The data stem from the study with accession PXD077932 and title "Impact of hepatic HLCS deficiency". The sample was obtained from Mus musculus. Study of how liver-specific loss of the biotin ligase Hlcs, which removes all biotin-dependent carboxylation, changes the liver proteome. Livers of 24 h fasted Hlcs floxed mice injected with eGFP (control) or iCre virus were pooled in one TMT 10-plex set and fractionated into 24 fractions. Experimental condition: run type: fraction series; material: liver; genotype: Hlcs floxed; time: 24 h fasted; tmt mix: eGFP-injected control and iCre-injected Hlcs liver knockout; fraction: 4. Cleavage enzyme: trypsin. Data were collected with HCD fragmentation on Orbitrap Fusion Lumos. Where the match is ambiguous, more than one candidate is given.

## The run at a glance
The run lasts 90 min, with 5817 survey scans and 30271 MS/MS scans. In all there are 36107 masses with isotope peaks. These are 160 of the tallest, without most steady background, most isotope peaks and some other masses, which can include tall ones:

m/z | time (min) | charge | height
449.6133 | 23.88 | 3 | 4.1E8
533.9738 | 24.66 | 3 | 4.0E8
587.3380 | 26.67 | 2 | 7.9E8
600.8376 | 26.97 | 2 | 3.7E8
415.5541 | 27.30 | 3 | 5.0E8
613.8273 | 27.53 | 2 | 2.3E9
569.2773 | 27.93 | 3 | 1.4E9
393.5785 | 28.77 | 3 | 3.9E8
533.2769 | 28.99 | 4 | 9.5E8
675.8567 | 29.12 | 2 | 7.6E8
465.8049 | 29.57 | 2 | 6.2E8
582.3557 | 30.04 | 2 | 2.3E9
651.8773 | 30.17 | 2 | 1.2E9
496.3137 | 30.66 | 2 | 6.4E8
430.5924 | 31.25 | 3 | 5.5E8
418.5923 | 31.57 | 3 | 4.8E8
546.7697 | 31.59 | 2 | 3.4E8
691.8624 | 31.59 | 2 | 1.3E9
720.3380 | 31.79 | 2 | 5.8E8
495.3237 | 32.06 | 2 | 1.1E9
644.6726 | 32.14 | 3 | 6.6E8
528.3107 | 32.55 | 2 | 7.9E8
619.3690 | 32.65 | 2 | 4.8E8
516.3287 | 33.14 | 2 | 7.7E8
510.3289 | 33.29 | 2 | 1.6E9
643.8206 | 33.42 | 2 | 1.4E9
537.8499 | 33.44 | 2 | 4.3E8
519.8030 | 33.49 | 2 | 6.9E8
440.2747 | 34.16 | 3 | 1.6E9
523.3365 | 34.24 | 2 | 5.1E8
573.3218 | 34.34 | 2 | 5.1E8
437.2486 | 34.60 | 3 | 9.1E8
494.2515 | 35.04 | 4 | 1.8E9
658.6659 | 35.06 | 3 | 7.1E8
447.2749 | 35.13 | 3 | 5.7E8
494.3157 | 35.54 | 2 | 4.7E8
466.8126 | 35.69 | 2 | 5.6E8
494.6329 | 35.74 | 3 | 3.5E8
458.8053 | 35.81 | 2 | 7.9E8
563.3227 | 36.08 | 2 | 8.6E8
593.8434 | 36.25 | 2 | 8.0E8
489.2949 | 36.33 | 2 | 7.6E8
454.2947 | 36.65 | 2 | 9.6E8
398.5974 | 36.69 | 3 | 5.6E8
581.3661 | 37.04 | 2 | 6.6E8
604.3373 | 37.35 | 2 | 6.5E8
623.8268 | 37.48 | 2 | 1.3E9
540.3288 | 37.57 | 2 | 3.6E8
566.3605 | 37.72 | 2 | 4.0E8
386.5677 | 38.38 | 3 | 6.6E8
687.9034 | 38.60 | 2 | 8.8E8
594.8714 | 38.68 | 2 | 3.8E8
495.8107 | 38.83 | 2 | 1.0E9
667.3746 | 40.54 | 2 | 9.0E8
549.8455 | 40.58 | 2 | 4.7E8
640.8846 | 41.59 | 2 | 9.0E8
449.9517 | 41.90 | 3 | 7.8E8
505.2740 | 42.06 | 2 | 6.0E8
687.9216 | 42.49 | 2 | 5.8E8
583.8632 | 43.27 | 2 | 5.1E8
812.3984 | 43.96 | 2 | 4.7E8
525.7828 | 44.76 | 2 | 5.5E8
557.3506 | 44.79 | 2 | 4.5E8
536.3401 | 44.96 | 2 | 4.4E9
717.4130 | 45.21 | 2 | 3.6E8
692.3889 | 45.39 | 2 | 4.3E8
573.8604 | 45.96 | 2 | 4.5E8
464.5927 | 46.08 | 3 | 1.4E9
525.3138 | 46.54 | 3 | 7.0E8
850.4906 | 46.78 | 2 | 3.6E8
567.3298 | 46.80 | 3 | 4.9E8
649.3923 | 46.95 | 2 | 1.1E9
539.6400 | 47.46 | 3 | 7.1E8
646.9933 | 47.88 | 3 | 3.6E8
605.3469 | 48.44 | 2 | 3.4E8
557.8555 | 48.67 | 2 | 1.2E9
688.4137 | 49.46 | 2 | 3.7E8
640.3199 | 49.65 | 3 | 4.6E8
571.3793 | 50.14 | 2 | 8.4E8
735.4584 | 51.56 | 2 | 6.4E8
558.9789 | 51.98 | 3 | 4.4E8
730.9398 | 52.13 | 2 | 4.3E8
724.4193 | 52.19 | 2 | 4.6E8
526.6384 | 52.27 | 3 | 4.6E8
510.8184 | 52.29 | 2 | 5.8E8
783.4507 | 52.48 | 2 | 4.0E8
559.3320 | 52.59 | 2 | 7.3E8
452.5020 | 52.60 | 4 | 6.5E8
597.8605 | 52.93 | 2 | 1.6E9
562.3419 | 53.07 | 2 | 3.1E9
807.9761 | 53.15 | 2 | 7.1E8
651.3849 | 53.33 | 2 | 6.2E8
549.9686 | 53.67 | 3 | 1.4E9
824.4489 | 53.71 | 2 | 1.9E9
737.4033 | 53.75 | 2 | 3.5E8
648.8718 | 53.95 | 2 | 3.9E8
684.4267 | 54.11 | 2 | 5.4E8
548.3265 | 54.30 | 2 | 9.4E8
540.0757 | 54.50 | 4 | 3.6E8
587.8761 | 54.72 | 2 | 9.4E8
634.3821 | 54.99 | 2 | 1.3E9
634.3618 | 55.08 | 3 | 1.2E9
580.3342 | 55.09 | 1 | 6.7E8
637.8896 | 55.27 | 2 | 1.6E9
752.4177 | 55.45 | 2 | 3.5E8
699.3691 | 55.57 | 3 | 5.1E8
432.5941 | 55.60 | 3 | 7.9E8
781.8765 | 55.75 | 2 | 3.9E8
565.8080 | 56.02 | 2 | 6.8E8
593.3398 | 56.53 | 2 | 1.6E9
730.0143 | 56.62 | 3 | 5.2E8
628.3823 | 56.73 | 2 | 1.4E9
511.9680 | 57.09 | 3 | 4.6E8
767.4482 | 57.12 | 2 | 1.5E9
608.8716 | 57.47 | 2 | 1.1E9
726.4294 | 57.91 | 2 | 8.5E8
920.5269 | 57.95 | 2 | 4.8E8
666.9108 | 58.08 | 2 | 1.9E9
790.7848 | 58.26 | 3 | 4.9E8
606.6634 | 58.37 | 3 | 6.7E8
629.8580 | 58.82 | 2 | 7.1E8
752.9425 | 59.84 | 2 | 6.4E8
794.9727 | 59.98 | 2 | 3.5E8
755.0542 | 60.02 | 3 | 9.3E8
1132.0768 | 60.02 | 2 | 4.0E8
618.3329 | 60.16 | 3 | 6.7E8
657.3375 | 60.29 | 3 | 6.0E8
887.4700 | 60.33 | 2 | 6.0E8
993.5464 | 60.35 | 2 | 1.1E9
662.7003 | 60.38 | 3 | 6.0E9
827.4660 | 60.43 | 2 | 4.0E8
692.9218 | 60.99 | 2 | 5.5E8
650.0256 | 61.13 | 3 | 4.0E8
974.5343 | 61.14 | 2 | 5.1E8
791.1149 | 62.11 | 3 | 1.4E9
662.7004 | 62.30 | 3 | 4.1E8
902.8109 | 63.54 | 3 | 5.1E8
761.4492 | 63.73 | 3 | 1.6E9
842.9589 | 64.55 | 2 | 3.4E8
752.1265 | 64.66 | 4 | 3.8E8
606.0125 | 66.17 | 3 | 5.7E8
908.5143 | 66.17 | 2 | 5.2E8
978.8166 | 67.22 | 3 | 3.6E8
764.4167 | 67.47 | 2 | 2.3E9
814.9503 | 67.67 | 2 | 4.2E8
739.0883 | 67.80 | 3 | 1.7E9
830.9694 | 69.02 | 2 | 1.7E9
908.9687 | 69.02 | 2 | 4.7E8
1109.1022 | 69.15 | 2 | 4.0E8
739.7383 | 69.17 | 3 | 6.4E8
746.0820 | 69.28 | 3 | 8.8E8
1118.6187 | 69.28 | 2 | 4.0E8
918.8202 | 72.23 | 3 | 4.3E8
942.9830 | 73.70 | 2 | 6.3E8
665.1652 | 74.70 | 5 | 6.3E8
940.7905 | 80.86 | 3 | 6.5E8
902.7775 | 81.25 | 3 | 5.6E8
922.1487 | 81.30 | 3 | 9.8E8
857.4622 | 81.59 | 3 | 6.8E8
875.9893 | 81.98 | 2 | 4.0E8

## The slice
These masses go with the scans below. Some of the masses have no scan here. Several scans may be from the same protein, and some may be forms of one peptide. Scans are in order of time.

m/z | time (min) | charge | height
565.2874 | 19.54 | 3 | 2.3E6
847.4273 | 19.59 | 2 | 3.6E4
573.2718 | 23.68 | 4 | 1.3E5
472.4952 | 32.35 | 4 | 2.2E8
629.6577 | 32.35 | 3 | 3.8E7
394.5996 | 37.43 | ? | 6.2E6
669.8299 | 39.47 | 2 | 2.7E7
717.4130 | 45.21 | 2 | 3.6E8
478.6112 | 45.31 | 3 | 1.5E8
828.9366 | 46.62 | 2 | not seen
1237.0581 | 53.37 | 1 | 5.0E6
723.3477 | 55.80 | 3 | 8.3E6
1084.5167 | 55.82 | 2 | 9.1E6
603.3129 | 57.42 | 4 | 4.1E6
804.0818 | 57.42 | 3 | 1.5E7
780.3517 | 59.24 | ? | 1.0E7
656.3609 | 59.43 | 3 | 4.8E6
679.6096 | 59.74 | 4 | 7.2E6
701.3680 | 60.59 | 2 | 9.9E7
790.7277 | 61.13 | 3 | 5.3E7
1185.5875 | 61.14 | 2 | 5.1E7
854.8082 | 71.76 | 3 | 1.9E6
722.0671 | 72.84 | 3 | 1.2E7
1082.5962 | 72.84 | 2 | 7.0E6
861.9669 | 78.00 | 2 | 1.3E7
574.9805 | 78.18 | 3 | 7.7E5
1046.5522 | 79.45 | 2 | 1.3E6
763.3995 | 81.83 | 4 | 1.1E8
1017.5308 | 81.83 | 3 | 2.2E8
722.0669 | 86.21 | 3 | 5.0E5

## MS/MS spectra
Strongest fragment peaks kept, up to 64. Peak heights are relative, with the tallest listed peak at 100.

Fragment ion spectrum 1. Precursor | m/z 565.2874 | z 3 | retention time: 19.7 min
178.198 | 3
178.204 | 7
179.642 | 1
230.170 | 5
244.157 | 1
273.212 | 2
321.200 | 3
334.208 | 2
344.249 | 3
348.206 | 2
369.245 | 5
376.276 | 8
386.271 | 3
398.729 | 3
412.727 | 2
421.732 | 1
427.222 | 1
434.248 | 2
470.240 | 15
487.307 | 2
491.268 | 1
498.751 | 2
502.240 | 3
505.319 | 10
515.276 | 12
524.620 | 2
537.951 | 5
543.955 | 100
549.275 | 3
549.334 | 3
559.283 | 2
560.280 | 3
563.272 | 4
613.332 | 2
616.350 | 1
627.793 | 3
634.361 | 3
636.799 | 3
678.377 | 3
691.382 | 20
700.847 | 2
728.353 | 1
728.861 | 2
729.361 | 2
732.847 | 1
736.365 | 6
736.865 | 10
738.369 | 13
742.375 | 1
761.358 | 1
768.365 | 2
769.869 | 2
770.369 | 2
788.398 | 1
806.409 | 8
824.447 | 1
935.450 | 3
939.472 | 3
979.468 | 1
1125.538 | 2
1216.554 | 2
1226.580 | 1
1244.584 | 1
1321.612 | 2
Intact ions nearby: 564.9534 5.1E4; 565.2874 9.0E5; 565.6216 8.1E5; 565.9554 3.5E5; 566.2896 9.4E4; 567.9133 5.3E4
Fragment matches:
- tag ion, 230.170
- y(2)-H2O^2, 244.157
- y(1), 376.276
- b(1), 386.271
- y(2)-H2O, 487.307
- b(6)^2, 502.240
- y(2), 505.319
- parent-CH4SO^3, 543.955
- parent-H2O^3, 559.283
- b(3)-NH3, 613.332
- y(3)-H2O, 616.350
- y(3), 634.361
- y(4), 691.382
- b(4)-NH3, 742.375
- y(5)-H2O, 788.398
- y(5), 806.409
- b(5)-CH4SO, 824.447
- y(6), 935.450
- b(6)-CH4SO, 939.472
- b(8)-CH4SO, 1125.538
- y(9)-CH4SO, 1244.584
Assignment: [+229.1629]-RPM[+15.9949]EEDGEEK[+229.1629]
Estimated probability: 99%
From: Interleukin enhancer-binding factor 3 (Ilf3, Q9Z1X4)

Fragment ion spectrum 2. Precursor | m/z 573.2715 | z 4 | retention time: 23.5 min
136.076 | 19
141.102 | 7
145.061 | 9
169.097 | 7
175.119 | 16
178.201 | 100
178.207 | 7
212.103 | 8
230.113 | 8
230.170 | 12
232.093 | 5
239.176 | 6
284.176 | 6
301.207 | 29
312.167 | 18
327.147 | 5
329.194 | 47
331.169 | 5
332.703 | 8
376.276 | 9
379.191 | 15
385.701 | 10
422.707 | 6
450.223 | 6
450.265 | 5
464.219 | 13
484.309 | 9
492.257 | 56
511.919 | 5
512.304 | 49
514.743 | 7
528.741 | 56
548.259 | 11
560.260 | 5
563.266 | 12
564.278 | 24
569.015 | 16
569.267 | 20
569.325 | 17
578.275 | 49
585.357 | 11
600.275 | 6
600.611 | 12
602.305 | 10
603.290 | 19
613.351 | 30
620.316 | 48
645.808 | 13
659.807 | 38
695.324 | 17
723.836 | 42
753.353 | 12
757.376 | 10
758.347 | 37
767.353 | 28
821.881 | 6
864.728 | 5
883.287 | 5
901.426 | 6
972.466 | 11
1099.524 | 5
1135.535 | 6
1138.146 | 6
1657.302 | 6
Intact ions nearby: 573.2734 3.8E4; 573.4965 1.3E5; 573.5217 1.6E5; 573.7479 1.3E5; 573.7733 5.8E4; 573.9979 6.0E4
Fragment matches:
- immonium Y, 136.076
- GS internal, 145.061
- y(1), 175.119
- tag ion, 230.170
- y(3)-NH3, 312.167
- y(3), 329.194
- b(3)^2, 331.169
- y(6)^2, 379.191
- y(7)^2, 422.707
- b(5)^2, 464.219
- y(4), 492.257
- b(6)^2, 528.741
- parent-NH3^4, 569.015
- b(7)-H2O^2, 569.267
- b(7)^2, 578.275
- b(13)^3, 600.275
- b(13)^3 isotope, 600.611
- y(5)-NH3, 603.290
- y(5), 620.316
- b(8)^2, 659.807
- b(9)^2, 695.324
- b(10)^2, 723.836
- y(6), 757.376
- b(11)-H2O^2, 758.347
- b(11)^2, 767.353
- y(8), 901.426
- y(9), 972.466
- y(10), 1135.535
Assignment: [+229.1629]-RDC[+57.0215]HEEVYAGSHQYPGR
Estimated probability: 99%
From: Golgi resident protein GCP60 (Acbd3, Q8BMP6)

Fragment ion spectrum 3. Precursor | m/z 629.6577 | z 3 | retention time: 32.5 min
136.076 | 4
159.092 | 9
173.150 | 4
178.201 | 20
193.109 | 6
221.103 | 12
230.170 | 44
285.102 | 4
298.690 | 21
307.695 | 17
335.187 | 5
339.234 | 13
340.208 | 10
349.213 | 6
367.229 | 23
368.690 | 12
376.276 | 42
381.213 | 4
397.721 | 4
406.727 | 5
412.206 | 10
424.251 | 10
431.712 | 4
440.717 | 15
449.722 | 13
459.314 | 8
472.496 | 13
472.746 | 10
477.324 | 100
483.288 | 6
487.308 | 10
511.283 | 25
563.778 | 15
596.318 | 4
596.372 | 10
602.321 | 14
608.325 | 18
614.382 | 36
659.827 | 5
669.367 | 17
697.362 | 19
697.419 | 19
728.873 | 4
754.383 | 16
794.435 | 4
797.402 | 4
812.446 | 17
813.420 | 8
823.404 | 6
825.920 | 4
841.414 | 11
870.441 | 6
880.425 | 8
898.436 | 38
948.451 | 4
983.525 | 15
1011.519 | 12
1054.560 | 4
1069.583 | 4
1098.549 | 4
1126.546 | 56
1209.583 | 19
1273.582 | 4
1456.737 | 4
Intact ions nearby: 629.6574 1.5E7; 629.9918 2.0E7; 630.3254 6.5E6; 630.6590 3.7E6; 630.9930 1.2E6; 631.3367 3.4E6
Fragment matches:
- immonium W, 159.092
- tag ion, 230.170
- M[+15.9949]H internal, 285.102
- y(3)-H2O^2, 298.690
- y(3)^2, 307.695
- a(1), 339.234
- y(4)-CH4SO^2, 349.213
- b(1), 367.229
- b(5)-H2O^2, 368.690
- y(1), 376.276
- y(4)^2, 381.213
- b(6)-H2O^2, 412.206
- b(2), 424.251
- b(7)-H2O^2, 440.717
- b(7)^2, 449.722
- y(2)-H2O, 459.314
- y(2), 477.324
- a(3), 483.288
- b(3), 511.283
- b(9)^2, 563.778
- y(3)-H2O, 596.372
- parent-CH4SO^3, 608.325
- y(3), 614.382
- a(4), 669.367
- b(4), 697.362
- y(4)-CH4SO, 697.419
- b(5), 754.383
- y(5)-CH4SO, 812.446
- a(6), 813.420
- b(6)-H2O, 823.404
- b(6), 841.414
- a(7), 870.441
- b(7)-H2O, 880.425
- b(7), 898.436
- a(8), 983.525
- b(8), 1011.519
- y(8)-CH4SO, 1069.583
- a(9), 1098.549
- b(9), 1126.546
- b(10)-CH4SO, 1209.583
- b(10), 1273.582
- y(12)-CH4SO, 1456.737
Assignment: [+229.1629]-HGSWGSGLDM[+15.9949]HTK[+229.1629]
Estimated probability: 99%
From: Betaine--homocysteine S-methyltransferase 1 (Bhmt, O35490)

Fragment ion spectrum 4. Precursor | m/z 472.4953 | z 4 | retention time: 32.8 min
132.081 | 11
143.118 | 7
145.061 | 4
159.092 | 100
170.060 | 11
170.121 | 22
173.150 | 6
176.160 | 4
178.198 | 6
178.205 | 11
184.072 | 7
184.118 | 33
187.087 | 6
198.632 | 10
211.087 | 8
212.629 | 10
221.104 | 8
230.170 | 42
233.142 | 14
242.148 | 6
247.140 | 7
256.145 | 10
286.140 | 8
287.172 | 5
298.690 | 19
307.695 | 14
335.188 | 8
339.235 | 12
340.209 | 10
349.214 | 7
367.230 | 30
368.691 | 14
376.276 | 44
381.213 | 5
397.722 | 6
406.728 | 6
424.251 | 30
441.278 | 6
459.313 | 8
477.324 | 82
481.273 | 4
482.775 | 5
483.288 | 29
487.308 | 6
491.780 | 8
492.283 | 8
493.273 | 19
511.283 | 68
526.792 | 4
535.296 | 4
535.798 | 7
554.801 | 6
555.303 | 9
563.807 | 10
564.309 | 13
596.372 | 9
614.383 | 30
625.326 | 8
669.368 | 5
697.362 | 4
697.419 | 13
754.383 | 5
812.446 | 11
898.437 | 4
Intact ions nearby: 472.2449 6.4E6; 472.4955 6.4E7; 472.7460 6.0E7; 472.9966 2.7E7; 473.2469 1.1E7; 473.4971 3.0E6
The same neutral mass as scan 3, in a different charge state and at about the same time. The peaks in common include scan 3's b(4), b(5), b(7), y(1), y(2), y(3), y(3)^2 and y(4)^2.
Fragment matches:
- GS internal, 145.061
- immonium W, 159.092
- b(1)^2, 184.118
- b(2)^2, 212.629
- tag ion, 230.170
- b(3)-H2O^2, 247.140
- b(3)^2, 256.145
- GLD internal, 286.140
- y(3)-H2O^2, 298.690
- y(3)^2, 307.695
- a(1), 339.235
- y(4)-CH4SO^2, 349.214
- b(1), 367.230
- b(5)-H2O^2, 368.691
- y(1), 376.276
- y(4)^2, 381.213
- b(2), 424.251
- y(2)-H2O, 459.313
- y(2), 477.324
- a(3), 483.288
- b(3)-H2O, 493.273
- b(3), 511.283
- y(3)-H2O, 596.372
- y(3), 614.383
- a(4), 669.368
- b(4), 697.362
- y(4)-CH4SO, 697.419
- b(5), 754.383
- y(5)-CH4SO, 812.446
- b(7), 898.437
Assignment: [+229.1629]-HGSWGSGLDM[+15.9949]HTK[+229.1629]
Estimated probability: 99%
From: Betaine--homocysteine S-methyltransferase 1 (Bhmt, O35490)

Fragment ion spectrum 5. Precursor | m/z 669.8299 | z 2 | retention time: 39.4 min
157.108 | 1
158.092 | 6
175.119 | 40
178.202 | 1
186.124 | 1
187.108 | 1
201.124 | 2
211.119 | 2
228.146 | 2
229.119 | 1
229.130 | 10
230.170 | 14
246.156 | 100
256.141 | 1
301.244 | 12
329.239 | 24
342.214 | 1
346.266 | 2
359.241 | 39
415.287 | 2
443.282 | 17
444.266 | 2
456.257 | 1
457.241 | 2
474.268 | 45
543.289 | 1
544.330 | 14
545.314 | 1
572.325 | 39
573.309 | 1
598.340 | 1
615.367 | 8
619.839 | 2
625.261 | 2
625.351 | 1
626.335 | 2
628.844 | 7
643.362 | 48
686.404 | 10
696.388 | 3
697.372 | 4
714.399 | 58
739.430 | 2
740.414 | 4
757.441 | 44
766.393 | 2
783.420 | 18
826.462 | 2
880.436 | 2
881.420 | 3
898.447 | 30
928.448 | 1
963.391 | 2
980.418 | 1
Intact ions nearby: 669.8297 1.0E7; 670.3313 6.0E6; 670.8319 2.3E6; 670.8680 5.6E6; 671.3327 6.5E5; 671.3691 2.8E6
Fragment matches:
- y(1)-H2O, 157.108
- y(1)-NH3, 158.092
- y(1), 175.119
- DI-CO internal, 201.124
- y(2)-H2O, 228.146
- DI internal, 229.119
- y(2)-NH3, 229.130
- tag ion, 230.170
- y(2), 246.156
- a(1), 301.244
- b(1), 329.239
- y(3)-NH3, 342.214
- y(3), 359.241
- a(2), 415.287
- b(2), 443.282
- y(4)-H2O, 456.257
- y(4)-NH3, 457.241
- y(4), 474.268
- a(3), 544.330
- b(3), 572.325
- a(4), 615.367
- y(5), 625.261
- b(4)-H2O, 625.351
- b(4)-NH3, 626.335
- b(4), 643.362
- a(5), 686.404
- b(5)-H2O, 696.388
- b(5)-NH3, 697.372
- b(5), 714.399
- b(7)-NH3, 963.391
- b(7), 980.418
Assignment: [+229.1629]-VNEAAC[+47.9847]DIAR
Estimated probability: 90%
From: Betaine--homocysteine S-methyltransferase 1 (Bhmt, O35490)

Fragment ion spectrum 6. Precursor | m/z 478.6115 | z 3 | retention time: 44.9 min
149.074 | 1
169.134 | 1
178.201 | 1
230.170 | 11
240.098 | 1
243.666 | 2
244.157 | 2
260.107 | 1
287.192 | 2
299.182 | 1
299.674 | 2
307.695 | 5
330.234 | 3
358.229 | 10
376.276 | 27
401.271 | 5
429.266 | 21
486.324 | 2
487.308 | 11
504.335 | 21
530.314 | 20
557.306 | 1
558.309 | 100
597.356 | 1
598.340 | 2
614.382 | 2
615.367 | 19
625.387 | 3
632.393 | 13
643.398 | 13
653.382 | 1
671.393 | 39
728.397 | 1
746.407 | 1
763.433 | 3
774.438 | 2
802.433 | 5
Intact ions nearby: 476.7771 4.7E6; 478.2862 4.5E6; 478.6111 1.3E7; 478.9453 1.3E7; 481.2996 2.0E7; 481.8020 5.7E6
Fragment matches:
- tag ion, 230.170
- y(2)-NH3^2, 244.157
- MQ internal, 260.107
- b(1), 287.192
- a(2), 330.234
- b(2), 358.229
- y(1), 376.276
- a(3), 401.271
- b(3), 429.266
- y(2)-H2O, 486.324
- y(2)-NH3, 487.308
- y(2), 504.335
- a(4), 530.314
- b(4), 558.309
- y(3)-H2O, 614.382
- y(3)-NH3, 615.367
- y(3), 632.393
- a(5), 643.398
- b(5)-H2O, 653.382
- b(5), 671.393
- y(4)-NH3, 746.407
- y(4), 763.433
- a(6), 774.438
- b(6), 802.433
Assignment: [+229.1629]-GAAELMQQK[+229.1629]
Estimated probability: 99%
From: Betaine--homocysteine S-methyltransferase 1 (Bhmt, O35490)

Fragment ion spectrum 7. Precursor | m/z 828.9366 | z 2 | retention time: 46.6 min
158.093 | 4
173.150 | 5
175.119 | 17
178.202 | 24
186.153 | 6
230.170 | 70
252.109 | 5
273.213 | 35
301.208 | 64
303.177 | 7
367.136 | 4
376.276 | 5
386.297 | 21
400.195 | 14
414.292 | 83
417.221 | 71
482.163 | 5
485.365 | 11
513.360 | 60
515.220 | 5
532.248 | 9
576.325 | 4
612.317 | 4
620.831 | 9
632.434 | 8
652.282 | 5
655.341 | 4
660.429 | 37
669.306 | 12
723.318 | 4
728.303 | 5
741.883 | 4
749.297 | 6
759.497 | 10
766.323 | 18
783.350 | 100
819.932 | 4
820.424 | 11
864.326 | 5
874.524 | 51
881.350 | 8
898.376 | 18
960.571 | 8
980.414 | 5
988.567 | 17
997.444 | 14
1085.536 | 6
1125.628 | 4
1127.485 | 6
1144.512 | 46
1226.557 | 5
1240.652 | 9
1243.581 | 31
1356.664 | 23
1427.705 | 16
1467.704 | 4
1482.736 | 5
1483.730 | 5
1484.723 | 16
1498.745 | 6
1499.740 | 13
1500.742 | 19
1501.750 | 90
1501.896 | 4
Fragment matches:
- y(1)-NH3, 158.093
- y(1), 175.119
- tag ion, 230.170
- NH internal, 252.109
- a(1), 273.213
- b(1), 301.208
- y(2), 303.177
- DNH internal, 367.136
- a(2), 386.297
- y(3)-NH3, 400.195
- b(2), 414.292
- y(3), 417.221
- DNHD internal, 482.163
- a(3), 485.365
- b(3), 513.360
- y(4)-NH3, 515.220
- y(4), 532.248
- b(9)-NH3^2, 612.317
- b(9)^2, 620.831
- a(4), 632.434
- y(5)-NH3, 652.282
- b(4), 660.429
- y(5), 669.306
- b(11)^2, 741.883
- b(5), 759.497
- y(6)-NH3, 766.323
- y(6), 783.350
- parent-H2O^2, 819.932
- parent-NH3^2, 820.424
- b(6), 874.524
- y(7)-NH3, 881.350
- y(7), 898.376
- a(7), 960.571
- y(8)-NH3, 980.414
- b(7), 988.567
- y(8), 997.444
- b(8), 1125.628
- y(9)-NH3, 1127.485
- y(9), 1144.512
- y(10)-NH3, 1226.557
- b(9), 1240.652
- y(10), 1243.581
- y(11), 1356.664
Assignment: [+229.1629]-ALVFVDNHDNQR
Estimated probability: 99%
From: Pancreatic alpha-amylase 2a5 (Amy2a5, P00688) (or a close relative)

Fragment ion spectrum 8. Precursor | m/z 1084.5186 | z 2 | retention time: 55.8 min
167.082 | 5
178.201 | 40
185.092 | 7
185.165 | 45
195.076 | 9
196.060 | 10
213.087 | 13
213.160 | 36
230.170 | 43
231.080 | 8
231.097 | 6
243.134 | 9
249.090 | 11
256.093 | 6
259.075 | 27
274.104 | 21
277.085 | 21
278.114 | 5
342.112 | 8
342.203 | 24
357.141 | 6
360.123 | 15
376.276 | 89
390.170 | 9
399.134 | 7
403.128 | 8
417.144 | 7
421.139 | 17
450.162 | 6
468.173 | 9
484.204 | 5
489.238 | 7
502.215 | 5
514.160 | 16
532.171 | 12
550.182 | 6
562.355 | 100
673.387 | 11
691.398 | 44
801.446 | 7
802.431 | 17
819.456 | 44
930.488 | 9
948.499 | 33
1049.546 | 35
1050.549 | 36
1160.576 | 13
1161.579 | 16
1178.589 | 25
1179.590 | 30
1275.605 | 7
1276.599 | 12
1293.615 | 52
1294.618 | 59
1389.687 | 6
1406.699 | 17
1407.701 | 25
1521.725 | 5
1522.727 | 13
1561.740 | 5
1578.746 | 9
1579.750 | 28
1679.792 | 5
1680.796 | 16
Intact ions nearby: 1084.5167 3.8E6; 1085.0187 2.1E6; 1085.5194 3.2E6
Fragment matches:
- a(2), 185.165
- ET-H2O internal, 213.087
- b(2), 213.160
- tag ion, 230.170
- M[+15.9949]T-H2O internal, 231.080
- ET internal, 231.097
- LE internal, 243.134
- M[+15.9949]T internal, 249.090
- TGD-H2O internal, 256.093
- EM[+15.9949]-H2O internal, 259.075
- TGD internal, 274.104
- EM[+15.9949] internal, 277.085
- b(3), 342.203
- y(1), 376.276
- LEM[+15.9949] internal, 390.170
- M[+15.9949]TGD internal, 421.139
- b(4), 489.238
- y(2), 562.355
- y(3)-H2O, 673.387
- y(3), 691.398
- y(4)-H2O, 801.446
- y(4)-NH3, 802.431
- y(4), 819.456
- y(5)-H2O, 930.488
- y(5), 948.499
- y(6), 1049.546
- y(6) isotope, 1050.549
- y(7)-H2O, 1160.576
- y(7)-H2O isotope, 1161.579
- y(7), 1178.589
- y(7) isotope, 1179.590
- y(8)-H2O, 1275.605
- y(8)-NH3, 1276.599
- y(8), 1293.615
- y(8) isotope, 1294.618
- y(9), 1406.699
- y(9) isotope, 1407.701
- y(10), 1521.725
- y(11), 1578.746
- y(12), 1679.792
Assignment: VLEM[+15.9949]TGDIDETEQEWK[+229.1629]
Estimated probability: 99%
From: Cholinesterase (Bche, Q03311)

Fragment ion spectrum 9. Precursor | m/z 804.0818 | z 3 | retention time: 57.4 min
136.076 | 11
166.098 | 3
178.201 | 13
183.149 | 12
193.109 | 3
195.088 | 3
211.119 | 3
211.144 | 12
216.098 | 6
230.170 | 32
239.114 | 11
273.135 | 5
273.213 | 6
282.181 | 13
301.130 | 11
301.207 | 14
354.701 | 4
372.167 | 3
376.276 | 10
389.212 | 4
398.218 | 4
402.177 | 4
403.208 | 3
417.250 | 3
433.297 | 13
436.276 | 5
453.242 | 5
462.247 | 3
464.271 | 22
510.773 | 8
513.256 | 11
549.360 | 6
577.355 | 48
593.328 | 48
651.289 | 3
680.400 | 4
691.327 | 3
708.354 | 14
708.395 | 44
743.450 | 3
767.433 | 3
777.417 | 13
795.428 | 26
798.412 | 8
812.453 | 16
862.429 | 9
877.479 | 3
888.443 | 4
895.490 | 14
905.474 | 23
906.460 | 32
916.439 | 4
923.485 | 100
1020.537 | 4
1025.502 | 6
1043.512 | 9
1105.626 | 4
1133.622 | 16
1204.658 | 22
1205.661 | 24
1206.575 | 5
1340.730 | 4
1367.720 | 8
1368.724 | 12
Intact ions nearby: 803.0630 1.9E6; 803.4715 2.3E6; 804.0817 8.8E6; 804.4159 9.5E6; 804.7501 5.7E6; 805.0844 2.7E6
Fragment matches:
- immonium Y, 136.076
- PL-CO internal, 183.149
- HT-CO internal, 211.119
- PL internal, 211.144
- SQ internal, 216.098
- tag ion, 230.170
- HT internal, 239.114
- YH-CO internal, 273.135
- a(1), 273.213
- PLA internal, 282.181
- YH internal, 301.130
- b(1), 301.207
- AYH internal, 372.167
- y(1), 376.276
- YHT internal, 402.177
- y(5)^2, 403.208
- y(2), 433.297
- a(2), 436.276
- b(2), 464.271
- y(7)-H2O^2, 513.256
- a(3), 549.360
- b(3), 577.355
- y(3), 593.328
- a(4), 680.400
- y(4)-NH3, 691.327
- y(4), 708.354
- b(4), 708.395
- a(5), 767.433
- b(5)-H2O, 777.417
- b(5), 795.428
- parent-NH3^3, 798.412
- y(6)-H2O, 888.443
- a(6), 895.490
- b(6)-H2O, 905.474
- y(6), 906.460
- b(6), 923.485
- b(7), 1020.537
- y(7)-H2O, 1025.502
- y(7), 1043.512
- a(8), 1105.626
- b(8), 1133.622
- b(9), 1204.658
- b(9) isotope, 1205.661
- y(8), 1206.575
- b(10), 1367.720
- b(10) isotope, 1368.724
Assignment: [+229.1629]-AYLMSQPLAYHTPDC[+57.0215]GK[+229.1629]
Estimated probability: 99%
From: Betaine--homocysteine S-methyltransferase 1 (Bhmt, O35490)

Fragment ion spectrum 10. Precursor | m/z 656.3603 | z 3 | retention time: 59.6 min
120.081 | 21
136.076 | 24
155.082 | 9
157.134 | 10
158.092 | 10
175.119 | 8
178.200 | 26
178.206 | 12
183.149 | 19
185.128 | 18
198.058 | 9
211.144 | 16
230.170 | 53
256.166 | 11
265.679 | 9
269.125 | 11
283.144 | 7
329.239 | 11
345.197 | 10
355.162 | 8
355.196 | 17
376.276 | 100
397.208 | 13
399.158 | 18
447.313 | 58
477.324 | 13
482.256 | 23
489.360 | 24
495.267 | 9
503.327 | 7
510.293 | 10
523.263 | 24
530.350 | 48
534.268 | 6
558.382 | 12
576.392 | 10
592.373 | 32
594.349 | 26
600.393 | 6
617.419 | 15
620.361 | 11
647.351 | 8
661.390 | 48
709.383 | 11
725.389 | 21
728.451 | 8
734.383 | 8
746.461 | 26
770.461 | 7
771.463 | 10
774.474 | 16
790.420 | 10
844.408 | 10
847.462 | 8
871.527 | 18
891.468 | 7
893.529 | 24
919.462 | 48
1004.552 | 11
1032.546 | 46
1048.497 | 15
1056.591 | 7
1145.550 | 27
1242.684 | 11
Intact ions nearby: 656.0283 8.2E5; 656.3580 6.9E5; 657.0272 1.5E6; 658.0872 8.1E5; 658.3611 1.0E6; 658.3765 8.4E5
Fragment matches:
- a(2), 158.092
- tag ion, 230.170
- b(3)-H2O, 269.125
- y(1), 376.276
- PGLE internal, 397.208
- y(2), 447.313
- a(5), 495.267
- PGLEL internal, 510.293
- b(5), 523.263
- y(3)-CH4SO, 530.350
- y(3), 594.349
- y(4)-CH4SO, 661.390
- y(4), 725.389
- y(5)-CH4SO, 774.474
- b(8), 790.420
- y(6)-CH4SO, 871.527
- a(9), 891.468
- b(9), 919.462
- a(10), 1004.552
- b(10), 1032.546
- b(12), 1242.684
Assignment: NATVHPGLELPLMM[+15.9949]AK[+229.1629]
Estimated probability: 98%
From: Phosphoribosyl pyrophosphate synthase-associated protein 1 (Prpsap1, Q9D0M1)

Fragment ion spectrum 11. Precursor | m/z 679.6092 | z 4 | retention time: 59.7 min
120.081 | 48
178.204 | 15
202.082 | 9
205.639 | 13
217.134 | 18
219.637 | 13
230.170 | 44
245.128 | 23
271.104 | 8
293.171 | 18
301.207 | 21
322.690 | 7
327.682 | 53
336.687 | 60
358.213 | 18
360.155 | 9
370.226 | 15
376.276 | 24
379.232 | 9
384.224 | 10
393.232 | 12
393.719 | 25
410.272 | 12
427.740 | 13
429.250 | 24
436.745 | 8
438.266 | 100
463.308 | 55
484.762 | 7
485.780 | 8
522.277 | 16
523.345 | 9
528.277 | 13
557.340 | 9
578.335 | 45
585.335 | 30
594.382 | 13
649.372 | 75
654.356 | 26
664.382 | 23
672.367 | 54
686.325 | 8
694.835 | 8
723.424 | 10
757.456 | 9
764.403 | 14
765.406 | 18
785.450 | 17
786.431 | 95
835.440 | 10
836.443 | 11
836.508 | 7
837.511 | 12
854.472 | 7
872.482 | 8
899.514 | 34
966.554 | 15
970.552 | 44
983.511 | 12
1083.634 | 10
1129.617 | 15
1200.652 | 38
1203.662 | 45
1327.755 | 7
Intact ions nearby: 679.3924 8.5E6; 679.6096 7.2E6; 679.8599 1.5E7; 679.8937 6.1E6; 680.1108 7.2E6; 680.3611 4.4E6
Fragment matches:
- immonium F, 120.081
- SN internal, 202.082
- PF-CO internal, 217.134
- b(2)^2, 219.637
- tag ion, 230.170
- PF internal, 245.128
- b(3)^2, 293.171
- b(1), 301.207
- b(4)-H2O^2, 327.682
- b(4)^2, 336.687
- PFI internal, 358.213
- DPF internal, 360.155
- y(1), 376.276
- b(5)-H2O^2, 384.224
- b(5)^2, 393.232
- y(5)^2, 393.719
- a(2), 410.272
- b(6)-H2O^2, 427.740
- PFIA internal, 429.250
- b(6)^2, 436.745
- b(2), 438.266
- y(2), 463.308
- b(7)-H2O^2, 484.762
- y(7)^2, 485.780
- b(8)-H2O^2, 528.277
- a(3), 557.340
- y(3), 578.335
- b(3), 585.335
- y(4), 649.372
- b(4)-H2O, 654.356
- y(10)^2, 664.382
- b(4), 672.367
- b(11)-NH3^2, 686.325
- b(11)^2, 694.835
- a(5), 757.456
- b(5), 785.450
- y(5), 786.431
- b(6)-H2O, 854.472
- b(6), 872.482
- y(6), 899.514
- y(7), 970.552
- y(8), 1083.634
- y(10), 1327.755
Assignment: [+229.1629]-AHFSISNSAEDPFIAIHADSK[+229.1629]
Estimated probability: 99%
From: Pancreatic alpha-amylase 2a5 (Amy2a5, P00688)

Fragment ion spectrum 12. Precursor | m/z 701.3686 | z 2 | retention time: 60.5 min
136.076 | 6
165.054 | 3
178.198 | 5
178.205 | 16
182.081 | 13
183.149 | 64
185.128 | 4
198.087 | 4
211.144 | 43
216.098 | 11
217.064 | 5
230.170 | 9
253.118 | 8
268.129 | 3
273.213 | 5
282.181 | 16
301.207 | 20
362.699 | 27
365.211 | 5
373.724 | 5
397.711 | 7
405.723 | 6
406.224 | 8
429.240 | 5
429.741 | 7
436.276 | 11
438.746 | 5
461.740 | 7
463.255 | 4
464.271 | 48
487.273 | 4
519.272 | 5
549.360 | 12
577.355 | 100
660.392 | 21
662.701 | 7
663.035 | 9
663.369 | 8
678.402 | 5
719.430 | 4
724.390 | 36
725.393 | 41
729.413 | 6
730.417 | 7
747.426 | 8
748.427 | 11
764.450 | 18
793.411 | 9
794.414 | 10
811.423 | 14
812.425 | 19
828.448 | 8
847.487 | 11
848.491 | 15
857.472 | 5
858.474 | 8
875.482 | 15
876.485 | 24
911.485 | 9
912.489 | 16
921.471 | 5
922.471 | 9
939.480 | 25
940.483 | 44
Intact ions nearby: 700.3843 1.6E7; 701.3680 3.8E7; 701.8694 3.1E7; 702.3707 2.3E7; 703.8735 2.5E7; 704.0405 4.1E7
Against scan 9, the neutral mass is about 1008.50 Da lighter. Shared peaks include scan 9's b(1), b(2) and b(3).
Fragment matches:
- immonium Y, 136.076
- y(1), 182.081
- tag ion, 230.170
- y(2), 253.118
- a(1), 273.213
- PLA internal, 282.181
- b(1), 301.207
- a(2), 436.276
- y(4), 463.255
- b(2), 464.271
- a(3), 549.360
- b(3), 577.355
- b(4)-CH4SO, 660.392
- b(4), 724.390
- b(5)-CH4SO, 747.426
- b(5)-H2O, 793.411
- b(5), 811.423
- b(6)-CH4SO, 875.482
- a(6), 911.485
- b(6)-H2O, 921.471
- b(6), 939.480
Assignment: [+229.1629]-AYLM[+15.9949]SQPLAY
Estimated probability: 99%
From: Betaine--homocysteine S-methyltransferase 1 (Bhmt, O35490)

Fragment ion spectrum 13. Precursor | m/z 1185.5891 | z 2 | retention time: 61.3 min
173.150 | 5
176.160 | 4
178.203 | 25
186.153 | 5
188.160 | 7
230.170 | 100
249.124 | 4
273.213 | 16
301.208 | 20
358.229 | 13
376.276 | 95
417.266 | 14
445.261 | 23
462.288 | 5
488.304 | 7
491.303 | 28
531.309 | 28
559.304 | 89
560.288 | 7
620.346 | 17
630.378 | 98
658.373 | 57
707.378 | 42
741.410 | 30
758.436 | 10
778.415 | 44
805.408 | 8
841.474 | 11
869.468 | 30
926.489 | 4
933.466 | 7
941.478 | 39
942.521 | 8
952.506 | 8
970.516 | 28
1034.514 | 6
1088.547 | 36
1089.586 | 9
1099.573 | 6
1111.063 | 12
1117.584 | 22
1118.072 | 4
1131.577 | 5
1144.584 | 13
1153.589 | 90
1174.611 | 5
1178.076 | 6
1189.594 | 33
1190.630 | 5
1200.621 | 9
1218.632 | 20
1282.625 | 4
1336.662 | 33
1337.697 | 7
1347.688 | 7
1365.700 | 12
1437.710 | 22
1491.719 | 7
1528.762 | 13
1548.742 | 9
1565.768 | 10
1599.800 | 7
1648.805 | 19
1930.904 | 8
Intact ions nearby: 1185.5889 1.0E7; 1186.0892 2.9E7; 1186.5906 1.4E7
Fragment matches:
- tag ion, 230.170
- TF internal, 249.124
- a(1), 273.213
- b(1), 301.208
- b(2), 358.229
- y(1), 376.276
- a(3), 417.266
- b(3), 445.261
- y(2), 491.303
- a(4), 531.309
- b(4), 559.304
- y(3), 620.346
- a(5), 630.378
- b(5), 658.373
- y(4), 707.378
- b(6)-CH4SO, 741.410
- y(5), 778.415
- b(6), 805.408
- b(7)-CH4SO, 869.468
- b(7), 933.466
- y(6), 941.478
- b(8)-CH4SO, 970.516
- b(8), 1034.514
- y(7), 1088.547
- b(9)-CH4SO, 1117.584
- parent-CH4SO^2, 1153.589
- y(8), 1189.594
- b(10)-CH4SO, 1218.632
- b(10), 1282.625
- y(9), 1336.662
- b(11)-CH4SO, 1365.700
- y(10), 1437.710
- b(12)-CH4SO, 1528.762
- y(11)-NH3, 1548.742
- y(11), 1565.768
- b(13)-CH4SO, 1599.800
- y(12)-CH4SO, 1648.805
- b(16)-CH4SO, 1930.904
Assignment: [+229.1629]-AGSNVM[+15.9949]QTFTFYASEDK[+229.1629]
Estimated probability: 99%
From: Betaine--homocysteine S-methyltransferase 1 (Bhmt, O35490)

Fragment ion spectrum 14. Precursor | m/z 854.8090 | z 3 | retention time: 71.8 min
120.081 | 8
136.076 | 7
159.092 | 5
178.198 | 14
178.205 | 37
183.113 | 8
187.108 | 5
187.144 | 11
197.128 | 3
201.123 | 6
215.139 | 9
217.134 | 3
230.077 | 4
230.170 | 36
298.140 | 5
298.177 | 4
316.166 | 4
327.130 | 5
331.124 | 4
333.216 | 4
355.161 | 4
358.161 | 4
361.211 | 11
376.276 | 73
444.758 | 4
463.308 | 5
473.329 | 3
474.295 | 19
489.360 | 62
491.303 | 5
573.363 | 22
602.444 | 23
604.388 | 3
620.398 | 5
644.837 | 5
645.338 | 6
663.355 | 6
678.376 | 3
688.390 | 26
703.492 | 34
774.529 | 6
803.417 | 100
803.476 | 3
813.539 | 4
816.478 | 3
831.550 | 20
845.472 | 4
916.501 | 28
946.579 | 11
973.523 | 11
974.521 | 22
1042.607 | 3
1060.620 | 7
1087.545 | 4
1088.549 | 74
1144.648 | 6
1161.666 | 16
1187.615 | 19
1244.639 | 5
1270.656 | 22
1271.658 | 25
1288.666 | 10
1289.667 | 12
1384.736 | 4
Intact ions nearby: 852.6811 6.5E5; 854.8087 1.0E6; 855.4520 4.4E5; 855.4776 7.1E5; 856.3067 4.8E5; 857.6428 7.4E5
Fragment matches:
- VT-H2O internal, 183.113
- TI-CO internal, 187.144
- TI-H2O internal, 197.128
- VT internal, 201.123
- TI internal, 215.139
- ND internal, 230.077
- tag ion, 230.170
- TND internal, 331.124
- a(1), 333.216
- b(1), 361.211
- y(1), 376.276
- b(2), 474.295
- y(2), 489.360
- b(3), 573.363
- y(3), 602.444
- b(4), 688.390
- y(4), 703.492
- y(5), 774.529
- b(5), 803.417
- y(6)-H2O, 813.539
- y(6), 831.550
- b(6), 916.501
- y(7), 946.579
- b(7), 973.523
- y(8)-H2O, 1042.607
- y(8), 1060.620
- b(8), 1088.549
- y(9)-NH3, 1144.648
- y(9), 1161.666
- b(9), 1187.615
- b(10)-H2O, 1270.656
- b(10)-H2O isotope, 1271.658
- b(10), 1288.666
- b(10) isotope, 1289.667
Assignment: [+229.1629]-MLVDDIGDVTITNDGATILK[+229.1629]
Estimated probability: 99%
From: T-complex protein 1 subunit alpha (Tcp1, P11983)

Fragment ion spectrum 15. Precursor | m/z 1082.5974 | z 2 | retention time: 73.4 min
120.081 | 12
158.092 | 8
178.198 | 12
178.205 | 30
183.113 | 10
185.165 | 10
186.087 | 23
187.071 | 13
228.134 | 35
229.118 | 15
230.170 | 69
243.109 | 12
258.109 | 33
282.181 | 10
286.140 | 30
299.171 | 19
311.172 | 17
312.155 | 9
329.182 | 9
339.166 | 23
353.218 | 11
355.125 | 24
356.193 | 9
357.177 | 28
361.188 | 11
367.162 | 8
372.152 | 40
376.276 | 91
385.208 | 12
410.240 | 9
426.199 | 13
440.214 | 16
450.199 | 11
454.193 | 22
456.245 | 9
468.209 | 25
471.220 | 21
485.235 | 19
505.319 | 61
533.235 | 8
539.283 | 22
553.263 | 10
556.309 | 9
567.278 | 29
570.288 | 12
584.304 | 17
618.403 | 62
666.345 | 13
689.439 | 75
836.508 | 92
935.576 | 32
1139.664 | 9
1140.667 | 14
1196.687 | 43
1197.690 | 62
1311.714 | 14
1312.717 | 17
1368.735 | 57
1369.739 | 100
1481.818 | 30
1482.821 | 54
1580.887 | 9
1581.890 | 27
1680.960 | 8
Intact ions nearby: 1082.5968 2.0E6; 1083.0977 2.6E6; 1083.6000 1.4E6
Fragment matches:
- immonium F, 120.081
- NA-CO internal, 158.092
- NA internal, 186.087
- GE internal, 187.071
- b(2), 228.134
- EV internal, 229.118
- tag ion, 230.170
- NAG internal, 243.109
- AGE internal, 258.109
- GEV internal, 286.140
- b(3), 299.171
- b(4)-NH3, 339.166
- b(4), 356.193
- AGEV internal, 357.177
- GGFV internal, 361.188
- NAGE internal, 372.152
- y(1), 376.276
- GEVV internal, 385.208
- b(5)-NH3, 468.209
- b(5), 485.235
- y(2), 505.319
- a(6), 556.309
- b(6)-NH3, 567.278
- b(6), 584.304
- y(3), 618.403
- b(7)-NH3, 666.345
- y(4), 689.439
- y(5), 836.508
- y(6), 935.576
- y(8), 1139.664
- y(9), 1196.687
- y(9) isotope, 1197.690
- y(10), 1311.714
- y(10) isotope, 1312.717
- y(11), 1368.735
- y(12), 1481.818
- y(13), 1580.887
Assignment: LNAGEVVIGDGGFVFALEK[+229.1629]
Estimated probability: 99%
From: Betaine--homocysteine S-methyltransferase 1 (Bhmt, O35490)

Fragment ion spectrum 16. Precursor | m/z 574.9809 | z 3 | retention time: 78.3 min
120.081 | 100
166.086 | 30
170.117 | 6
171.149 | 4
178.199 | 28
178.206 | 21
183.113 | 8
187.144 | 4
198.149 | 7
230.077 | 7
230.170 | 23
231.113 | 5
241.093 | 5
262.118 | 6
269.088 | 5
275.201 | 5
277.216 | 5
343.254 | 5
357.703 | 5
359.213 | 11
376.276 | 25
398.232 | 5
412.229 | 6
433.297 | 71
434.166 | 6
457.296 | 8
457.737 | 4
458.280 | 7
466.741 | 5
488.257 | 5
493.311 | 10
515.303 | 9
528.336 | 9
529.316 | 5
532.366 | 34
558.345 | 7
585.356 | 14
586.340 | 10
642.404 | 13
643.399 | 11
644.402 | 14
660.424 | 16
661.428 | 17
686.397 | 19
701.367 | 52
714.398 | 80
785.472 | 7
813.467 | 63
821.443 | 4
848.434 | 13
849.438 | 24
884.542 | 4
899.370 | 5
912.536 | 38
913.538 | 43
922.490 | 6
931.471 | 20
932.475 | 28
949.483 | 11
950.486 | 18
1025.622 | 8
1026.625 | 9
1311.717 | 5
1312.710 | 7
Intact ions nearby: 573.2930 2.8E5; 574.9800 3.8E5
Fragment matches:
- immonium F, 120.081
- y(1), 166.086
- GDG internal, 230.077
- tag ion, 230.170
- GGF internal, 262.118
- b(1), 343.254
- b(2), 457.296
- b(3), 528.336
- b(4), 585.356
- b(5), 714.398
- a(6), 785.472
- b(6), 813.467
- a(7), 884.542
- b(7), 912.536
- b(7) isotope, 913.538
- b(8), 1025.622
- b(8) isotope, 1026.625
- b(12), 1311.717
- b(12) isotope, 1312.710
Assignment: [+229.1629]-LNAGEVVIGDGGFVF
Estimated probability: 99%
From: Betaine--homocysteine S-methyltransferase 1 (Bhmt, O35490)

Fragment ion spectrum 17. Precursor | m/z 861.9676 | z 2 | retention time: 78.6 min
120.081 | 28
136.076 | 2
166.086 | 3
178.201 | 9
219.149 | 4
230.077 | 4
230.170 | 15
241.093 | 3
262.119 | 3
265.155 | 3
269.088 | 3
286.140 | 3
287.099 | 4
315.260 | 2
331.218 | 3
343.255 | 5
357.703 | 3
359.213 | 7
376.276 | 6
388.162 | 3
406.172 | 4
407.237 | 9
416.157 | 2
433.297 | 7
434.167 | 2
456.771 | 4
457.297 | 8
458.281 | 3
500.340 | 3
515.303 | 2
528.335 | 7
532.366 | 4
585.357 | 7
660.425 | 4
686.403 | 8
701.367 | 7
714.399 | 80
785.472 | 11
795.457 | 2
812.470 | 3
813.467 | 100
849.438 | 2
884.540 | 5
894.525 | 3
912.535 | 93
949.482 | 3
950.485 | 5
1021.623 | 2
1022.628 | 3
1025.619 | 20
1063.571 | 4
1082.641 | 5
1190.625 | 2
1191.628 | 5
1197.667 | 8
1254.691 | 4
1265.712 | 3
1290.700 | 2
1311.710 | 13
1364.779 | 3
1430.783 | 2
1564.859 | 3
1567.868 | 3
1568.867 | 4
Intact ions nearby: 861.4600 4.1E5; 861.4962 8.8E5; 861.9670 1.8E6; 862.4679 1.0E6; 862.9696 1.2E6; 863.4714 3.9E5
Same neutral mass as scan 16, in a different charge state and at about the same time. Recurring here: that scan's b(3), b(4), b(5), b(6), b(7), b(8), b(12) and y(1).
Fragment matches:
- immonium F, 120.081
- y(1), 166.086
- GDG internal, 230.077
- tag ion, 230.170
- GGF internal, 262.119
- y(2), 265.155
- GEV internal, 286.140
- GDGG internal, 287.099
- a(1), 315.260
- b(1), 343.255
- b(2), 457.297
- a(3), 500.340
- b(3), 528.335
- b(4), 585.357
- a(5), 686.403
- b(5), 714.399
- a(6), 785.472
- b(6)-H2O, 795.457
- b(6), 813.467
- a(7), 884.540
- b(7)-H2O, 894.525
- b(7), 912.535
- b(8), 1025.619
- b(9), 1082.641
- b(10), 1197.667
- b(11), 1254.691
- b(12), 1311.710
Assignment: [+229.1629]-LNAGEVVIGDGGFVF
Estimated probability: 99%
From: Betaine--homocysteine S-methyltransferase 1 (Bhmt, O35490)

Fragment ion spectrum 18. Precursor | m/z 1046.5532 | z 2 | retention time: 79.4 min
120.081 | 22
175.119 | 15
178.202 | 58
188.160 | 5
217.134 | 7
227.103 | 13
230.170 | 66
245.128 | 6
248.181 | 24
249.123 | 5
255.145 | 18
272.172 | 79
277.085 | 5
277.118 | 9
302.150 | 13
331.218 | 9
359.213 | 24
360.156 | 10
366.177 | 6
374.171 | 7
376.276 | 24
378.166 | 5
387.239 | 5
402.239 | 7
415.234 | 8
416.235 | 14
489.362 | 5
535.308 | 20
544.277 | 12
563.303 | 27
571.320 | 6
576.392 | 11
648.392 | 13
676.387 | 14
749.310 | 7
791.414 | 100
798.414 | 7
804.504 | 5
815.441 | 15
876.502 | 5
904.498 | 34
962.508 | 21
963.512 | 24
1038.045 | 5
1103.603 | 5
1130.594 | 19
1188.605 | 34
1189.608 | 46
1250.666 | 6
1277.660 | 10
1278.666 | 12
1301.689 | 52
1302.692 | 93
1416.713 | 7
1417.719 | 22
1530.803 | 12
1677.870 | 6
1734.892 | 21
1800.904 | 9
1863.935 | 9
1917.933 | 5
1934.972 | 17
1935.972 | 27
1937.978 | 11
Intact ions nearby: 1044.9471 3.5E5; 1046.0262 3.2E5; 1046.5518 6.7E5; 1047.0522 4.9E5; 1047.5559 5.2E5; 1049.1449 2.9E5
Fragment matches:
- immonium F, 120.081
- y(1), 175.119
- FP-CO internal, 217.134
- PE internal, 227.103
- tag ion, 230.170
- FP internal, 245.128
- EF-CO internal, 249.123
- y(2)-NH3, 255.145
- y(2), 272.172
- EF internal, 277.118
- PFG internal, 302.150
- a(1), 331.218
- b(1), 359.213
- PEF internal, 374.171
- PFGL internal, 415.234
- b(2), 416.235
- a(3), 535.308
- PFGLE internal, 544.277
- b(3), 563.303
- y(5), 571.320
- a(4), 648.392
- b(4), 676.387
- b(5), 791.414
- y(7)-NH3, 798.414
- y(7), 815.441
- a(6), 876.502
- b(6), 904.498
- y(8), 962.508
- y(8) isotope, 963.512
- parent-NH3^2, 1038.045
- b(8), 1130.594
- y(10), 1188.605
- y(10) isotope, 1189.608
- b(9), 1277.660
- b(9) isotope, 1278.666
- y(11), 1301.689
- y(12), 1416.713
Assignment: [+229.1629]-Q[+0.9840]GFIDLPEFPFGLEPR
Estimated probability: 99%
From: Betaine--homocysteine S-methyltransferase 1 (Bhmt, O35490)

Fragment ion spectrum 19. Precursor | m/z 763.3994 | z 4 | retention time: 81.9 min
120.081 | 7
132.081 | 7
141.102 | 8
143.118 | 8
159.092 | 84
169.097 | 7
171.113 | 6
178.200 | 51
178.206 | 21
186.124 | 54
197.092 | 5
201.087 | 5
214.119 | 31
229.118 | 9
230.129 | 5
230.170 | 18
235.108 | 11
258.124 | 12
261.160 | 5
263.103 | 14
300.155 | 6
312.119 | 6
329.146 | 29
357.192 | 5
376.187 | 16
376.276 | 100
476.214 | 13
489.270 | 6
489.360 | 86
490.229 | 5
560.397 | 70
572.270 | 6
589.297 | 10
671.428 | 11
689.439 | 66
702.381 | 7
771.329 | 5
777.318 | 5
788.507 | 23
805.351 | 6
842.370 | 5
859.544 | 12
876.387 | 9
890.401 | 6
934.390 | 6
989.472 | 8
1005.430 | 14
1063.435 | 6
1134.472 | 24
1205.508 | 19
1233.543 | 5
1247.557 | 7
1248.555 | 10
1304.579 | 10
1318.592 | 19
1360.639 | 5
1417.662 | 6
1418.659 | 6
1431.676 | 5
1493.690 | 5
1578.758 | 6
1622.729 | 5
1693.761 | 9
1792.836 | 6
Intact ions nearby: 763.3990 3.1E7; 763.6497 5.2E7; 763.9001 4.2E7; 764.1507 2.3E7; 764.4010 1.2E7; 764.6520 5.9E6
Fragment matches:
- immonium F, 120.081
- AV-CO internal, 143.118
- immonium W, 159.092
- AV internal, 171.113
- a(2), 186.124
- b(2)-NH3, 197.092
- AE internal, 201.087
- b(2), 214.119
- VE internal, 229.118
- WA-CO internal, 230.129
- tag ion, 230.170
- DF-CO internal, 235.108
- WA internal, 258.124
- FL internal, 261.160
- DF internal, 263.103
- EAV internal, 300.155
- b(3)-NH3, 312.119
- b(3), 329.146
- AVW internal, 357.192
- DFL internal, 376.187
- y(1), 376.276
- b(4), 476.214
- DFLI internal, 489.270
- y(2), 489.360
- y(3), 560.397
- b(5)-NH3, 572.270
- b(5), 589.297
- y(4)-H2O, 671.428
- y(4), 689.439
- b(6), 702.381
- y(5), 788.507
- y(6), 859.544
Assignment: NVDFLIAEYFEHVEEAVWAVEALK[+229.1629]
Estimated probability: 90%
From: Betaine--homocysteine S-methyltransferase 1 (Bhmt, O35490)

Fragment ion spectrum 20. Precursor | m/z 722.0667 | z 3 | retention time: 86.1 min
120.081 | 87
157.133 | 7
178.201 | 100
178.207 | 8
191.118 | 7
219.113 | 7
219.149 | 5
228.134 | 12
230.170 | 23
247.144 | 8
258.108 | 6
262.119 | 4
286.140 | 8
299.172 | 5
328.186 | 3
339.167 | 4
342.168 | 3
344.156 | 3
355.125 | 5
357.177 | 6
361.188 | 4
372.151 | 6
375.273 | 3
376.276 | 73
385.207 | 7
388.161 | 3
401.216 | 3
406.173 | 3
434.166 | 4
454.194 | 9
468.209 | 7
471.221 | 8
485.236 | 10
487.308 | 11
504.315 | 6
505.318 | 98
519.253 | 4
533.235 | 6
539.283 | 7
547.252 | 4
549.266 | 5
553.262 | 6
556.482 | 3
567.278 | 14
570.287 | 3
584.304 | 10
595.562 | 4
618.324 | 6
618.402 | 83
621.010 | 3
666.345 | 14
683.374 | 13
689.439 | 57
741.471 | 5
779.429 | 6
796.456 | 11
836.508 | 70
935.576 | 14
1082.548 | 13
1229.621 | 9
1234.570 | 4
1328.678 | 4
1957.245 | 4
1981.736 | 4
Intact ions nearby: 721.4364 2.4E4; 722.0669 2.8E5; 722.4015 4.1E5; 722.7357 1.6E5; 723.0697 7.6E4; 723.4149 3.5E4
Same neutral mass as scan 15, at another charge, but 13 min later. Recurring here: that scan's b(5), b(6), y(1), y(2), y(3), y(4), y(5) and y(6).
Fragment matches:
- immonium F, 120.081
- FA-CO internal, 191.118
- FA internal, 219.113
- FV-CO internal, 219.149
- b(2), 228.134
- tag ion, 230.170
- FV internal, 247.144
- AGE internal, 258.108
- GGF internal, 262.119
- GEV internal, 286.140
- b(3), 299.172
- EVV internal, 328.186
- b(4)-NH3, 339.167
- AGEV internal, 357.177
- GGFV internal, 361.188
- NAGE internal, 372.151
- y(1), 376.276
- GEVV internal, 385.207
- b(5)-NH3, 468.209
- b(5), 485.236
- y(2)-H2O, 487.308
- y(2), 505.318
- b(6)-NH3, 567.278
- b(6), 584.304
- y(3), 618.402
- b(7)-NH3, 666.345
- b(7), 683.374
- y(4), 689.439
- b(8)-NH3, 779.429
- b(8), 796.456
- y(5), 836.508
- y(6), 935.576
- b(12), 1082.548
- b(13), 1229.621
- b(14), 1328.678
Assignment: LNAGEVVIGDGGFVFALEK[+229.1629]
Estimated probability: 99%
From: Betaine--homocysteine S-methyltransferase 1 (Bhmt, O35490)

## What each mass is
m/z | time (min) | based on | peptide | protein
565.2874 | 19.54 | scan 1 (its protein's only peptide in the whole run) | [+229.1629]-RPM[+15.9949]EEDGEEK[+229.1629] | Ilf3 (rests on one peptide)
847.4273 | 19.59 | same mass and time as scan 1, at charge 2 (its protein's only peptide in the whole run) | [+229.1629]-RPM[+15.9949]EEDGEEK[+229.1629] | Ilf3 (rests on one peptide)
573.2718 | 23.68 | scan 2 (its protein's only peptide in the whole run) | [+229.1629]-RDC[+57.0215]HEEVYAGSHQYPGR | Acbd3 (rests on one peptide)
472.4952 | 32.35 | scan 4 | [+229.1629]-HGSWGSGLDM[+15.9949]HTK[+229.1629] | Bhmt
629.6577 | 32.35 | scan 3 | [+229.1629]-HGSWGSGLDM[+15.9949]HTK[+229.1629] | Bhmt
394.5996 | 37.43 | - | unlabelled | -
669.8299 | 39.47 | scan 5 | [+229.1629]-VNEAAC[+47.9847]DIAR | Bhmt
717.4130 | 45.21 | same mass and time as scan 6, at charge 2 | [+229.1629]-GAAELMQQK[+229.1629] | Bhmt
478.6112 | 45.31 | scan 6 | [+229.1629]-GAAELMQQK[+229.1629] | Bhmt
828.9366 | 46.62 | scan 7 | [+229.1629]-ALVFVDNHDNQR | Amy2a5 (or a close relative)
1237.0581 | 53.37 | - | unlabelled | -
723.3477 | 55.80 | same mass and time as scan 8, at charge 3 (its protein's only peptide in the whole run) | VLEM[+15.9949]TGDIDETEQEWK[+229.1629] | Bche (rests on one peptide)
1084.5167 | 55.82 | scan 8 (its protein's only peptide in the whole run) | VLEM[+15.9949]TGDIDETEQEWK[+229.1629] | Bche (rests on one peptide)
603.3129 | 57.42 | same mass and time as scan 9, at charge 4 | [+229.1629]-AYLMSQPLAYHTPDC[+57.0215]GK[+229.1629] | Bhmt
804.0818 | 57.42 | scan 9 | [+229.1629]-AYLMSQPLAYHTPDC[+57.0215]GK[+229.1629] | Bhmt
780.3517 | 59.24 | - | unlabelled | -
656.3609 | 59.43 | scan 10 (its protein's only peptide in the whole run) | NATVHPGLELPLMM[+15.9949]AK[+229.1629] | Prpsap1 (rests on one peptide)
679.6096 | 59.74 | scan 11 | [+229.1629]-AHFSISNSAEDPFIAIHADSK[+229.1629] | Amy2a5
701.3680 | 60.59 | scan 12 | [+229.1629]-AYLM[+15.9949]SQPLAY | Bhmt
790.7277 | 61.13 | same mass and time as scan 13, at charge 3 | [+229.1629]-AGSNVM[+15.9949]QTFTFYASEDK[+229.1629] | Bhmt
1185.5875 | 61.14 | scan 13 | [+229.1629]-AGSNVM[+15.9949]QTFTFYASEDK[+229.1629] | Bhmt
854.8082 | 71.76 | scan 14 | [+229.1629]-MLVDDIGDVTITNDGATILK[+229.1629] | Tcp1
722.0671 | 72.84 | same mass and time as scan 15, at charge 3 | LNAGEVVIGDGGFVFALEK[+229.1629] | Bhmt
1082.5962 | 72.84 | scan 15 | LNAGEVVIGDGGFVFALEK[+229.1629] | Bhmt
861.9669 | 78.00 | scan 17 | [+229.1629]-LNAGEVVIGDGGFVF | Bhmt
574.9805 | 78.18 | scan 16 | [+229.1629]-LNAGEVVIGDGGFVF | Bhmt
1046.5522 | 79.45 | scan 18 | [+229.1629]-Q[+0.9840]GFIDLPEFPFGLEPR | Bhmt
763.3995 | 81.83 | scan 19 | NVDFLIAEYFEHVEEAVWAVEALK[+229.1629] | Bhmt
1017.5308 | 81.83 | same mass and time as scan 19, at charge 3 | NVDFLIAEYFEHVEEAVWAVEALK[+229.1629] | Bhmt
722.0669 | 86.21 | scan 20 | LNAGEVVIGDGGFVFALEK[+229.1629] | Bhmt

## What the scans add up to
- Scans 3, 4, 5, 6, 9, 12, 13, 15, 16, 17, 18, 19 and 20: 10 peptides of Betaine--homocysteine S-methyltransferase 1 (Bhmt, O35490). These scans cover residues 17-35, 66-82, 99-108, 152-175, 242-274, 328-340 and 378-386 of its 407 residues.
- Scans 7 and 11: 2 peptides of Pancreatic alpha-amylase 2a5 (Amy2a5, P00688). These scans cover residues 304-315 and 487-507 of its 508 residues. 1 of the peptides could also come from a close relative.